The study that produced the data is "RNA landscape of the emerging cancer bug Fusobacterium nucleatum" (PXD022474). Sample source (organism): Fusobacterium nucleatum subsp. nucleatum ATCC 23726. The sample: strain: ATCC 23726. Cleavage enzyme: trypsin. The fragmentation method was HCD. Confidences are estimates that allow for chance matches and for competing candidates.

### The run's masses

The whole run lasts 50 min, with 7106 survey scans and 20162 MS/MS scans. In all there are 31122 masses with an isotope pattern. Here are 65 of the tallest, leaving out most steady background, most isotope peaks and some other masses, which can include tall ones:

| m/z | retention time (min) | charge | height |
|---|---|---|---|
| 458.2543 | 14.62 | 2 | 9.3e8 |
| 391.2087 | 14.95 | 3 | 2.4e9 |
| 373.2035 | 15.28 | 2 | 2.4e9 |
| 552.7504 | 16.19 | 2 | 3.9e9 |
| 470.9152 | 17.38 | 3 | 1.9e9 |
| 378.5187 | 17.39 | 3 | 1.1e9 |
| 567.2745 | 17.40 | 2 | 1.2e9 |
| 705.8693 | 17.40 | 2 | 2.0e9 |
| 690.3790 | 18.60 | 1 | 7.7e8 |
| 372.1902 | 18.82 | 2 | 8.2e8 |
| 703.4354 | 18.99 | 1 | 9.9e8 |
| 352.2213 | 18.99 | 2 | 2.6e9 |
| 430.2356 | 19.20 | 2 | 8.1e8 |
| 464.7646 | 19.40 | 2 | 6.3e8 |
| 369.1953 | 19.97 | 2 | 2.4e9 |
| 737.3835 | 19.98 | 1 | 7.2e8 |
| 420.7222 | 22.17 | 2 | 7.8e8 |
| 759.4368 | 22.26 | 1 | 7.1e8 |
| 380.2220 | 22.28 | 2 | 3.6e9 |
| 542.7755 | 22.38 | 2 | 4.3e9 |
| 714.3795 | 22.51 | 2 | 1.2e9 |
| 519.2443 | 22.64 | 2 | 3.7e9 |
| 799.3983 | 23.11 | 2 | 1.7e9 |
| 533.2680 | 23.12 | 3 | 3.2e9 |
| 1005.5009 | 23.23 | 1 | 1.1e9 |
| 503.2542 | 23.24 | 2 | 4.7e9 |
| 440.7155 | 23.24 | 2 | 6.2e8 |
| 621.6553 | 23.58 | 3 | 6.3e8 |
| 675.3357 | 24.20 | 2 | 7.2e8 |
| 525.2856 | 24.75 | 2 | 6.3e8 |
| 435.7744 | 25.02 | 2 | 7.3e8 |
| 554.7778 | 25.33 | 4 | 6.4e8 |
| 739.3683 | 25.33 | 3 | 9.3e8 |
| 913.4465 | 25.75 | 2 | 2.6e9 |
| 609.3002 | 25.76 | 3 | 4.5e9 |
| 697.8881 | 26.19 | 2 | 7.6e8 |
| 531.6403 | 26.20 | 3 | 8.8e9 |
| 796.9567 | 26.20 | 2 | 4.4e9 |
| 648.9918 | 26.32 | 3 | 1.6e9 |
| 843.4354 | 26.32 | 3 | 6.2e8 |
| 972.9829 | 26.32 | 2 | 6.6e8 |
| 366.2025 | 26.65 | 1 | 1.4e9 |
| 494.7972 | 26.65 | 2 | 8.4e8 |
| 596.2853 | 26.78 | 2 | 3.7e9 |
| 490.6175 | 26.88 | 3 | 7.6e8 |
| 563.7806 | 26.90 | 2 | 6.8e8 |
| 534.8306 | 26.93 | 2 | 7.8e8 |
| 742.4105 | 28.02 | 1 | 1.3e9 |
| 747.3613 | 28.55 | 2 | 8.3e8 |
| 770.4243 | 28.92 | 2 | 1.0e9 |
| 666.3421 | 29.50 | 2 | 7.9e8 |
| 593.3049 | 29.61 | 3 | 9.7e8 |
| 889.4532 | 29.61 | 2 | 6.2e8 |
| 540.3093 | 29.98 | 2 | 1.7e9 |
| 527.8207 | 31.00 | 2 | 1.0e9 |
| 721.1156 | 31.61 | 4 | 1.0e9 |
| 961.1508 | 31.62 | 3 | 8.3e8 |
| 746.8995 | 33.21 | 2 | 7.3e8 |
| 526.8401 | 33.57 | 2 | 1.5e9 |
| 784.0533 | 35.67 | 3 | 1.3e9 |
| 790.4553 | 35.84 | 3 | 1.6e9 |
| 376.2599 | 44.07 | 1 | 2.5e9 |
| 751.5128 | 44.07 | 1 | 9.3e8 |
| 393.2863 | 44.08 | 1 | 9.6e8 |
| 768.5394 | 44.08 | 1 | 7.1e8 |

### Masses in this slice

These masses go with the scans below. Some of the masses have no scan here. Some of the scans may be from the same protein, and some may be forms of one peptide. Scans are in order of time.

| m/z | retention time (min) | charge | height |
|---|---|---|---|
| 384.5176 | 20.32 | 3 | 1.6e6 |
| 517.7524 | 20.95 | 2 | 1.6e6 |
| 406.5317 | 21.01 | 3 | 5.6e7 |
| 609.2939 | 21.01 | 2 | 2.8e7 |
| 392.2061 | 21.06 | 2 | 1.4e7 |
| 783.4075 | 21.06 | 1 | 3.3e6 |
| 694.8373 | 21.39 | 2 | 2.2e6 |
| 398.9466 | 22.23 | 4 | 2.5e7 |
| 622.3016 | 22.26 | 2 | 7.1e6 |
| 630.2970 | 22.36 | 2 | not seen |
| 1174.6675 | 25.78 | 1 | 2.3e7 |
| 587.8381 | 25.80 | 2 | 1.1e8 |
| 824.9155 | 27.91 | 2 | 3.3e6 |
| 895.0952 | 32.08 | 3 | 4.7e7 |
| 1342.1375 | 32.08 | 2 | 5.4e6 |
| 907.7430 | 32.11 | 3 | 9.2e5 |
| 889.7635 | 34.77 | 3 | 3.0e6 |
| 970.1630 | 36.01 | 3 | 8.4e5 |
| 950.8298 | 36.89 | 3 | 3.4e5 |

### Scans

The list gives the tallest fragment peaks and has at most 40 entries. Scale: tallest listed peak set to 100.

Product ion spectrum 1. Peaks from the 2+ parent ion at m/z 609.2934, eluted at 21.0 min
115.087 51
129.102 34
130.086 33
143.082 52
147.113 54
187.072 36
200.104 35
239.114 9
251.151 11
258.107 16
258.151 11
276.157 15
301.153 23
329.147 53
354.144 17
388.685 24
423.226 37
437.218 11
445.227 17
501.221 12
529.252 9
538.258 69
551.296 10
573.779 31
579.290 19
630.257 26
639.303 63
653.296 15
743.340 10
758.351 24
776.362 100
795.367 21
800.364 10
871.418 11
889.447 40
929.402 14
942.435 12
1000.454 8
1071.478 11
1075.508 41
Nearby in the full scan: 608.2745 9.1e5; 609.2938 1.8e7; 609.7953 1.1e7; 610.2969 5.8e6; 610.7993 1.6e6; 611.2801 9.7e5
What each peak is: 147.113: y1+ +K, 276.157: y2+ +E, 423.226: y3+ +F, 538.258: y4+ +D, 639.303: y5+ +T, 776.362: y6+ +H, 388.685: y6++, 889.447: y7+ +I, 445.227: y7++, 1075.508: y9+ +GE, 573.779: y10++ +A, 143.082: b2+ +AA, 200.104: b3+ +G, 329.147: b4+ +E, 579.290: b6+ +IH, 795.367: b8+ +TD, 942.435: b9+ +F, 1071.478: b10+ +E, 129.102: y1-H2O+, 130.086: y1-NH3+, 758.351: y6-H2O+, 529.252: y9-H2O++, 115.087: a2+, 301.153: a4+, 551.296: a6+, 187.072: int. GE, 239.114: int. HT, 251.151: int. IH, 354.144: int. HTD, 437.218: int. GEIH
Best hit: AAGEIHTDFEK 99%

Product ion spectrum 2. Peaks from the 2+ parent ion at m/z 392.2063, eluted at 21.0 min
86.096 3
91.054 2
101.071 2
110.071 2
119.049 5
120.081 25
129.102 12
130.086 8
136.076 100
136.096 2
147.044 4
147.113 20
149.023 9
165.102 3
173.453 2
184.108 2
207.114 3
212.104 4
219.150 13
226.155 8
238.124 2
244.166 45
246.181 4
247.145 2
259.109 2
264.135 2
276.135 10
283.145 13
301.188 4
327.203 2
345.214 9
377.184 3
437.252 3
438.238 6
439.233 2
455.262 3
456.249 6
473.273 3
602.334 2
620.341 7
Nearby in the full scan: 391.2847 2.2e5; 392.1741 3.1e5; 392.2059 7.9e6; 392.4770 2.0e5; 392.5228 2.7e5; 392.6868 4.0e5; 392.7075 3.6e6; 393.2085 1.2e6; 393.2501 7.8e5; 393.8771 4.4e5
What each peak is: 147.113: y1+ +K, 244.166: y2+ +P, 301.188: y3+ +G, 473.273: y5+ +TA, 620.341: y6+ +F, 129.102: y1-H2O+, 130.086: y1-NH3+, 226.155: y2-H2O+, 455.262: y5-H2O+, 456.249: y5-NH3+, 602.334: y6-H2O+, 283.145: a2+, 377.184: int. FTAG, 120.081: imm F, 136.076: imm Y
Best hit: YFTAGPK 99%

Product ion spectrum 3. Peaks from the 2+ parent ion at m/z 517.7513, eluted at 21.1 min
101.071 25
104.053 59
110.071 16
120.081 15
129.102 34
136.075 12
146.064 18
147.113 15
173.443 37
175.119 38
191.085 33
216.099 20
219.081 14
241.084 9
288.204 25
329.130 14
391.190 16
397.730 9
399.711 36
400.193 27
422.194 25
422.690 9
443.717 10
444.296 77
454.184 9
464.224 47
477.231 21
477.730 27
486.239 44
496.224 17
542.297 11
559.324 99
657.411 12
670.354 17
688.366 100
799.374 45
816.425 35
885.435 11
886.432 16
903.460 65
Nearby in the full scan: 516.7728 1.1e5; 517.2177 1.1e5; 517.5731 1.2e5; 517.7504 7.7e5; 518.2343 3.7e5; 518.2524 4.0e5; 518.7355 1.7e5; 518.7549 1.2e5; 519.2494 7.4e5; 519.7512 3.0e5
What each peak is: 175.119: y1+ +R, 288.204: y2+ +L, 444.296: y4+ +GV, 559.324: y5+ +N[Deamidated], 688.366: y6+ +E, 816.425: y7+ +Q, 903.460: y8+ +S, 219.081: b2+ +MS, 542.297: y5-NH3+, 670.354: y6-H2O+, 399.711: y7-H2O++, 886.432: y8-NH3+, 443.717: y8-NH3++, 329.130: b3-H2O+, 191.085: a2+, 216.099: int. SQ, 101.071: imm Q, 104.053: imm M
Best hit: MSQEN[Deamidated]GVLR 99%

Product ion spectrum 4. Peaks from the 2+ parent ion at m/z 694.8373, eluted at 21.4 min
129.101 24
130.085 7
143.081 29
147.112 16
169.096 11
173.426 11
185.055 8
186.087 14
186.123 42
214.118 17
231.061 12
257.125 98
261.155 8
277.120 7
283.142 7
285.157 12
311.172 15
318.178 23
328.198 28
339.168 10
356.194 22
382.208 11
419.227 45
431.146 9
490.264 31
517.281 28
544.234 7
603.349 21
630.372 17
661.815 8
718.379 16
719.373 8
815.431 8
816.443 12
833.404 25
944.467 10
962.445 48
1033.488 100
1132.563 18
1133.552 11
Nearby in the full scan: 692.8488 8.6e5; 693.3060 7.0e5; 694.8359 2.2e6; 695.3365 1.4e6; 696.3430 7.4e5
What each peak is: 147.112: y1+ +K, 261.155: y2+ +N, 318.178: y3+ +G, 419.227: y4+ +T, 490.264: y5+ +A, 603.349: y6+ +L, 718.379: y7+ +D, 833.404: y8+ +D, 962.445: y9+ +E, 1033.488: y10+ +A, 1132.563: y11+ +V, 143.081: b2+ +AA, 257.125: b3+ +N, 356.194: b4+ +V, 129.101: y1-H2O+, 130.085: y1-NH3+, 339.168: b4-NH3+, 328.198: a4+, 186.087: int. AN, 186.123: int. NV-CO, 214.118: int. NV, 231.061: int. DD, 285.157: int. ANV, 431.146: int. AEDD
Best hit: AANVAEDDLATGNK 99%

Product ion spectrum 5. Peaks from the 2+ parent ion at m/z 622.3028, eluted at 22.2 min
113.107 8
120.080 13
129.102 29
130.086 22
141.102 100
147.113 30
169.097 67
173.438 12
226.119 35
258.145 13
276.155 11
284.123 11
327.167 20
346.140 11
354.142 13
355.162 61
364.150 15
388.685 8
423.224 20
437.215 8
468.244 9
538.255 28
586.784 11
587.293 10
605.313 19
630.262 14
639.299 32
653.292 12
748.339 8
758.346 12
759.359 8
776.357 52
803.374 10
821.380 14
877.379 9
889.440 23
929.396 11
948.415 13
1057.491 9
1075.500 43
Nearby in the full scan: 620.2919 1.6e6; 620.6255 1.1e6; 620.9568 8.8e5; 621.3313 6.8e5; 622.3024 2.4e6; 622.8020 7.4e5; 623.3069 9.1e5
Relative to scan 1, the neutral mass is about 26.02 Da heavier. Recurring here: that scan's y2+, y3+, y4+, y5+, y6+, y6++, y7+ and y9+. Moved by the same mass: scan 1's b2+ to 169.097, b3+ to 226.119, b4+ to 355.162, b8+ to 821.380.
What each peak is: 147.113: y1+ +K, 276.155: y2+ +E, 423.224: y3+ +F, 538.255: y4+ +D, 639.299: y5+ +T, 776.357: y6+ +H, 388.685: y6++, 889.440: y7+ +I, 1075.500: y9+ +GE, 169.097: b2+ +[Delta:H(2)C(2)]-AA, 226.119: b3+ +G, 355.162: b4+ +E, 468.244: b5+ +I, 821.380: b8+ +HTD, 129.102: y1-H2O+, 130.086: y1-NH3+, 258.145: y2-H2O+, 758.346: y6-H2O+, 1057.491: y9-H2O+, 587.293: b6-H2O+, 803.374: b8-H2O+, 141.102: a2+, 327.167: a4+, 346.140: int. TDF-H2O, 354.142: int. HTD, 364.150: int. TDF, 437.215: int. GEIH, 120.080: imm F
Best hit: [Delta:H(2)C(2)]-AAGEIHTDFEK 85%

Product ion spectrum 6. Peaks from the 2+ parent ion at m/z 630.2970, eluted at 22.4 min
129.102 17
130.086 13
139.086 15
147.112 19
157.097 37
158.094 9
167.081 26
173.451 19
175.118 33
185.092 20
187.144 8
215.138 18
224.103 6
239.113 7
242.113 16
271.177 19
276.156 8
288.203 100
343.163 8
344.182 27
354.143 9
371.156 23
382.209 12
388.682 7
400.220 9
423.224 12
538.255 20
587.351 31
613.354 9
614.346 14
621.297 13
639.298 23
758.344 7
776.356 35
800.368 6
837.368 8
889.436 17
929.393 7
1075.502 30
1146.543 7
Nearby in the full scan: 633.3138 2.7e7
Relative to scan 1, the neutral mass is about 42.01 Da heavier. Recurring here: that scan's y2+, y3+, y4+, y5+, y6+, y6++, y7+ and y9+. Shifted by that mass: scan 1's b2+ to 185.092, b3+ to 242.113, b4+ to 371.156, b6+ to 621.297, b8+ to 837.368.
What each peak is: 147.112: y1+ +K, 276.156: y2+ +E, 423.224: y3+ +F, 538.255: y4+ +D, 639.298: y5+ +T, 776.356: y6+ +H, 388.682: y6++, 889.436: y7+ +I, 1075.502: y9+ +GE, 1146.543: y10+ +A, 185.092: b2+ +[Acetyl]-AA, 242.113: b3+ +G, 371.156: b4+ +E, 621.297: b6+ +IH, 837.368: b8+ +TD, 129.102: y1-H2O+, 130.086: y1-NH3+, 758.344: y6-H2O+, 167.081: b2-H2O+, 224.103: b3-H2O+, 157.097: a2+, 343.163: a4+, 239.113: int. HT, 354.143: int. HTD
Best hit: [Acetyl]-AAGEIHTDFEK 90%

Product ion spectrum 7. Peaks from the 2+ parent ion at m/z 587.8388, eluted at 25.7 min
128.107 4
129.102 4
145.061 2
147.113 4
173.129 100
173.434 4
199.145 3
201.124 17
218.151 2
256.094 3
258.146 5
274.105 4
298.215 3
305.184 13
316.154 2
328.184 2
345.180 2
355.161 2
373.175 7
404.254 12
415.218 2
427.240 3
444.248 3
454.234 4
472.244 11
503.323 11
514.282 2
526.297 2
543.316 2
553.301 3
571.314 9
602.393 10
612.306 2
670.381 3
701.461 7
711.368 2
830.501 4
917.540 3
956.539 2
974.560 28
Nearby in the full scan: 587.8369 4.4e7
What each peak is: 147.113: y1+ +K, 218.151: y2+ +A, 305.184: y3+ +S, 404.254: y4+ +V, 503.323: y5+ +V, 602.393: y6+ +V, 701.461: y7+ +V, 830.501: y8+ +E, 917.540: y9+ +S, 974.560: y10+ +G, 201.124: b2+ +SI, 258.146: b3+ +G, 345.180: b4+ +S, 129.102: y1-H2O+, 956.539: y10-H2O+, 173.129: a2+, 145.061: int. GS, 199.145: int. VV, 256.094: int. GSE-H2O, 274.105: int. GSE, 298.215: int. VVV, 316.154: int. SEV, 373.175: int. GSEV
Best hit: SIGSEVVVVSAK 99%

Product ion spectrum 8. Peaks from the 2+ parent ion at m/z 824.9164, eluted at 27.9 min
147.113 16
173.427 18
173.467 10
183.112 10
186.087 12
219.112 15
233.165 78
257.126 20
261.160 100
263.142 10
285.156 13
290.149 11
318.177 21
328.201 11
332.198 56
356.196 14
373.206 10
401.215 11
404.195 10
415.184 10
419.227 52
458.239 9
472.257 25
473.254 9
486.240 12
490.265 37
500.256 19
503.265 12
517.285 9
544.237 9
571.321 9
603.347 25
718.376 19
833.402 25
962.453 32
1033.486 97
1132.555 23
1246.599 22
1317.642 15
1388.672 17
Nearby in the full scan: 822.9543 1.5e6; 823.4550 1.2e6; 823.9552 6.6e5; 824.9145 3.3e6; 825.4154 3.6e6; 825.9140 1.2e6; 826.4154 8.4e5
Relative to scan 4, the neutral mass is about 260.16 Da heavier. Shared peaks include scan 4's y4+, y5+, y6+, y7+, y8+, y9+, y10+ and y11+. Moved by the same mass: scan 4's b3+ to 517.285 (b5+ here).
What each peak is: 147.113: y1+ +K, 318.177: y3+ +GN, 419.227: y4+ +T, 490.265: y5+ +A, 603.347: y6+ +L, 718.376: y7+ +D, 833.402: y8+ +D, 962.453: y9+ +E, 1033.486: y10+ +A, 1132.555: y11+ +V, 1246.599: y12+ +N, 1317.642: y13+ +A, 261.160: b2+ +IF, 332.198: b3+ +A, 517.285: b5+ +AN, 1388.672: b14+, 401.215: y4-H2O+, 472.257: y5-H2O+, 500.256: b5-NH3+, 233.165: a2+, 186.087: int. AN, 219.112: int. FA, 257.126: int. AAN, 285.156: int. ANV, 290.149: int. FAA, 356.196: int. AANV, 404.195: int. FAAN, 415.184: int. VAED
Best hit: IFAANVAEDDLATGNK 99%

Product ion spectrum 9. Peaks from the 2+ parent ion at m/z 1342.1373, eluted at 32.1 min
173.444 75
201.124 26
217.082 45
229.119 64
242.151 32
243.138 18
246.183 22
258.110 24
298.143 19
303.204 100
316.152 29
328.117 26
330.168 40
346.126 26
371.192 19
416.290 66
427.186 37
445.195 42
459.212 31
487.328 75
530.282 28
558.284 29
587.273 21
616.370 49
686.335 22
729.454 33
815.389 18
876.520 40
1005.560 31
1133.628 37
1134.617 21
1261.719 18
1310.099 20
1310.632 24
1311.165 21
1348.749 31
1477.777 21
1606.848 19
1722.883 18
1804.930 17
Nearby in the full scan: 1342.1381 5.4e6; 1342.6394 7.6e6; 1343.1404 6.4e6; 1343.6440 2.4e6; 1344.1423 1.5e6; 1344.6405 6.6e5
What each peak is: 246.183: y2+ +VK, 303.204: y3+ +G, 416.290: y4+ +L, 487.328: y5+ +A, 616.370: y6+ +E, 729.454: y7+ +L, 876.520: y8+ +F, 1005.560: y9+ +E, 1133.628: y10+ +Q, 1261.719: y11+ +K, 1348.749: y12+ +S, 1477.777: y13+ +E, 1606.848: y14+ +E, 229.119: b2+ +VE, 316.152: b3+ +S, 445.195: b4+ +E, 558.284: b5+ +L, 686.335: b6+ +Q, 815.389: b7+ +E, 298.143: b3-H2O+, 427.186: b4-H2O+, 201.124: a2+, 530.282: a5+, 217.082: int. ES, 242.151: int. LQ, 258.110: int. QE, 328.117: int. ESE-H2O, 330.168: int. SEL, 346.126: int. ESE, 371.192: int. ELQ, 459.212: int. ESEL
Best hit: VESELQEM[Oxidation]DEESKQEFLEALGVK 99%

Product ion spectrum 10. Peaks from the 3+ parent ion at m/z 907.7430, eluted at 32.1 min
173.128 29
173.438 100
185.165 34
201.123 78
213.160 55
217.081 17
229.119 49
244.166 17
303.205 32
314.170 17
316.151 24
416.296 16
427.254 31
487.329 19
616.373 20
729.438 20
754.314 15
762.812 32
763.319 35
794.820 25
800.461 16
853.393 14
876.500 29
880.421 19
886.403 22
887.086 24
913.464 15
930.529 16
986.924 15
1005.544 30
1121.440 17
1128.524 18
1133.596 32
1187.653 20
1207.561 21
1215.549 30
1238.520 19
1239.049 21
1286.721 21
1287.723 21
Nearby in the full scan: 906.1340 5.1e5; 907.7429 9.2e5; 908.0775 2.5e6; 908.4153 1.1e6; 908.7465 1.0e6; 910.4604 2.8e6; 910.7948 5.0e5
What each peak is: 303.205: y3+ +GVK, 487.329: y5+ +AL, 244.166: y5++, 616.373: y6+ +E, 729.438: y7+ +L, 1005.544: y9+ +EF, 880.421: y15++, 229.119: b2+ +VE, 316.151: b3+ +S, 794.820: b13++, 1238.520: b21++, 201.123: a2+, 314.170: int. LEA, 427.254: int. LEAL
Best hit: VESELQEM[Oxidation]DEESKQEFLEALGVK with a potassium ion in place of a proton (+37.956 Da) (unlocalised) 40%

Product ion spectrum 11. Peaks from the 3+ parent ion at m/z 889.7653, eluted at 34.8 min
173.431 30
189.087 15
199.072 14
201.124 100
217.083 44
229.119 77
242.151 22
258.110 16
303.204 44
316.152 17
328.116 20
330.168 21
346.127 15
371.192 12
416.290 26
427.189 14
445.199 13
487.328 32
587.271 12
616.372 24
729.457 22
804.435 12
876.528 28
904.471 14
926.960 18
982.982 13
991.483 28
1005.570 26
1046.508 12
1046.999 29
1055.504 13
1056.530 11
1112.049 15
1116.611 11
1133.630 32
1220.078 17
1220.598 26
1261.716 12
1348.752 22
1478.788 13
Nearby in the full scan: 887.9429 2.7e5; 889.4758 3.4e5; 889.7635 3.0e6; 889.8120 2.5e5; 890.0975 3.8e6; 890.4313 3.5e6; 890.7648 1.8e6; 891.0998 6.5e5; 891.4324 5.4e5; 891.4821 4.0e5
Against scan 9, the neutral mass is about 15.99 Da lighter. Shared peaks include scan 9's y5+, y6+, y7+, y8+, y9+, y10+, y11+ and y12+.
What each peak is: 303.204: y3+ +GVK, 416.290: y4+ +L, 487.328: y5+ +A, 616.372: y6+ +E, 729.457: y7+ +L, 876.528: y8+ +F, 1005.570: y9+ +E, 1133.630: y10+ +Q, 1261.716: y11+ +K, 1348.752: y12+ +S, 926.960: y16++, 991.483: y17++ +E, 1055.504: y18++ +Q, 1112.049: y19++ +L, 1220.078: y21++ +SE, 229.119: b2+ +VE, 316.152: b3+ +S, 445.199: b4+ +E, 1116.611: y10-NH3+, 982.982: y17-NH3++, 1046.508: y18-H2O++, 1046.999: y18-NH3++, 427.189: b4-H2O+, 201.124: a2+, 189.087: int. ES-CO, 199.072: int. ES-H2O, 217.083: int. ES, 242.151: int. LQ, 258.110: int. QE, 328.116: int. ESE-H2O, 330.168: int. SEL, 346.127: int. ESE
Best hit: VESELQEMDEESKQEFLEALGVK 99%

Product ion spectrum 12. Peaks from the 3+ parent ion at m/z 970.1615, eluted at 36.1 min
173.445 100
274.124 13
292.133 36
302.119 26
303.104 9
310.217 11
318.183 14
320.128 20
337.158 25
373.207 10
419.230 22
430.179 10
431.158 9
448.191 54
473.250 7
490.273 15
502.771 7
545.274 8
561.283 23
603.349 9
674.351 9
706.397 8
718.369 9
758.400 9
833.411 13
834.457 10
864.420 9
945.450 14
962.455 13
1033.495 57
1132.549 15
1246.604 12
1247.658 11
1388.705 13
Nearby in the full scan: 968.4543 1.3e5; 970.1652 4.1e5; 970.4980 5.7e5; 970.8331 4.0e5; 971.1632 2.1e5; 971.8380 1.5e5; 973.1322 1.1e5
What each peak is: 318.183: y3+ +GNK, 419.230: y4+ +T, 490.273: y5+ +A, 603.349: y6+ +L, 718.369: y7+ +D, 833.411: y8+ +D, 962.455: y9+ +E, 1033.495: y10+ +A, 1132.549: y11+ +V, 1246.604: y12+ +N, 1388.705: y14+ +AA, 320.128: b2+ +[Acetyl]-NY, 448.191: b3+ +Q, 561.283: b4+ +L, 674.351: b5+ +L, 473.250: y5-NH3+, 302.119: b2-H2O+, 303.104: b2-NH3+, 430.179: b3-H2O+, 431.158: b3-NH3+, 292.133: a2+
Best hit: [Acetyl]-NYQLLTLKPM[Oxidation]IFAANVAEDDLATGNK 35%

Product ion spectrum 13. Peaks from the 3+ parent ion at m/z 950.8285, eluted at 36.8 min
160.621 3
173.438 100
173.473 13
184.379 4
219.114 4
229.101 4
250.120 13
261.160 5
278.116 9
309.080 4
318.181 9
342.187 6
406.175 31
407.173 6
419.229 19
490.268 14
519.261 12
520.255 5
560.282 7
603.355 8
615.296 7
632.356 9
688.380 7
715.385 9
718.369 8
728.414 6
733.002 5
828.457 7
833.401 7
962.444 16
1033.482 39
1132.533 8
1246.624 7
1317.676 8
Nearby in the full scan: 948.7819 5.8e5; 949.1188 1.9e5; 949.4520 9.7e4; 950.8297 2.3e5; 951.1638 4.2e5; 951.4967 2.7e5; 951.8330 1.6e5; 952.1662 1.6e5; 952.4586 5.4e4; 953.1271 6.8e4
Relative to scan 8, the neutral mass is about 1201.65 Da heavier. Recurring here: scan 8's y5+, y6+, y7+, y8+, y9+, y10+, y11+ and y12+.
What each peak is: 261.160: y2+ +NK, 318.181: y3+ +G, 419.229: y4+ +T, 490.268: y5+ +A, 603.355: y6+ +L, 718.369: y7+ +D, 833.401: y8+ +D, 962.444: y9+ +E, 1033.482: y10+ +A, 1132.533: y11+ +V, 1246.624: y12+ +N, 278.116: b2+ +NY, 406.175: b3+ +Q, 519.261: b4+ +L, 632.356: b5+ +L, 615.296: y12-NH3++, 715.385: b6-H2O+, 828.457: b7-H2O+, 250.120: a2+, 219.114: int. FA, 229.101: int. PM, 342.187: int. PMI
Best hit: NYQLLTLKPMIFAANVAEDDLATGNK 99%

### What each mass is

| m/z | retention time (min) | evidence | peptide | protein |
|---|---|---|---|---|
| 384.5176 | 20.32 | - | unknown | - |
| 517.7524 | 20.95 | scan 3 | MSQEN[Deamidated]GVLR | ychF |
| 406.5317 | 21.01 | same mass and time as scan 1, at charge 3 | AAGEIHTDFEK | ychF |
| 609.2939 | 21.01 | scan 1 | AAGEIHTDFEK | ychF |
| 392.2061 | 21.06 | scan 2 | YFTAGPK | ychF |
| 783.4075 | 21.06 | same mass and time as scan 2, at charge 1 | YFTAGPK | ychF |
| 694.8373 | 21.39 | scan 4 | AANVAEDDLATGNK | ychF |
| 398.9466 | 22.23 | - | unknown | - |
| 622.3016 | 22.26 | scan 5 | [Delta:H(2)C(2)]-AAGEIHTDFEK | ychF |
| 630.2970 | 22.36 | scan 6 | [Acetyl]-AAGEIHTDFEK | ychF |
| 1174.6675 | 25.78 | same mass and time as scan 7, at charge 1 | SIGSEVVVVSAK | ychF |
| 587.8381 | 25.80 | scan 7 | SIGSEVVVVSAK | ychF |
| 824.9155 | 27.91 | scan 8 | IFAANVAEDDLATGNK | ychF |
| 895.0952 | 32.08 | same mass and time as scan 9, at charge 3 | VESELQEM[Oxidation]DEESKQEFLEALGVK | ychF |
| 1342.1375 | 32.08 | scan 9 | VESELQEM[Oxidation]DEESKQEFLEALGVK | ychF |
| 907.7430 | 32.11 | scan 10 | VESELQEM[Oxidation]DEESKQEFLEALGVK and a potassium ion in place of a proton (+37.956 Da), position not fixed by the fragments (only a guess) | ychF, if the peptide is right |
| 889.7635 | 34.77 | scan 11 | VESELQEMDEESKQEFLEALGVK | ychF |
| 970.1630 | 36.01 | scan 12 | [Acetyl]-NYQLLTLKPM[Oxidation]IFAANVAEDDLATGNK (only a guess) | ychF, if the peptide is right |
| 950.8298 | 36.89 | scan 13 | NYQLLTLKPMIFAANVAEDDLATGNK | ychF |

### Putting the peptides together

- Scans 1, 2, 3, 4, 5, 6, 7, 8, 9, 11 and 13: 8 peptides of Ribosome-binding ATPase YchF (ychF, D5RB30). These scans cover residues 193-218, 229-263, 283-289, 305-315 and 336-344 of its 364 residues. Scans 10 and 12 may belong here too.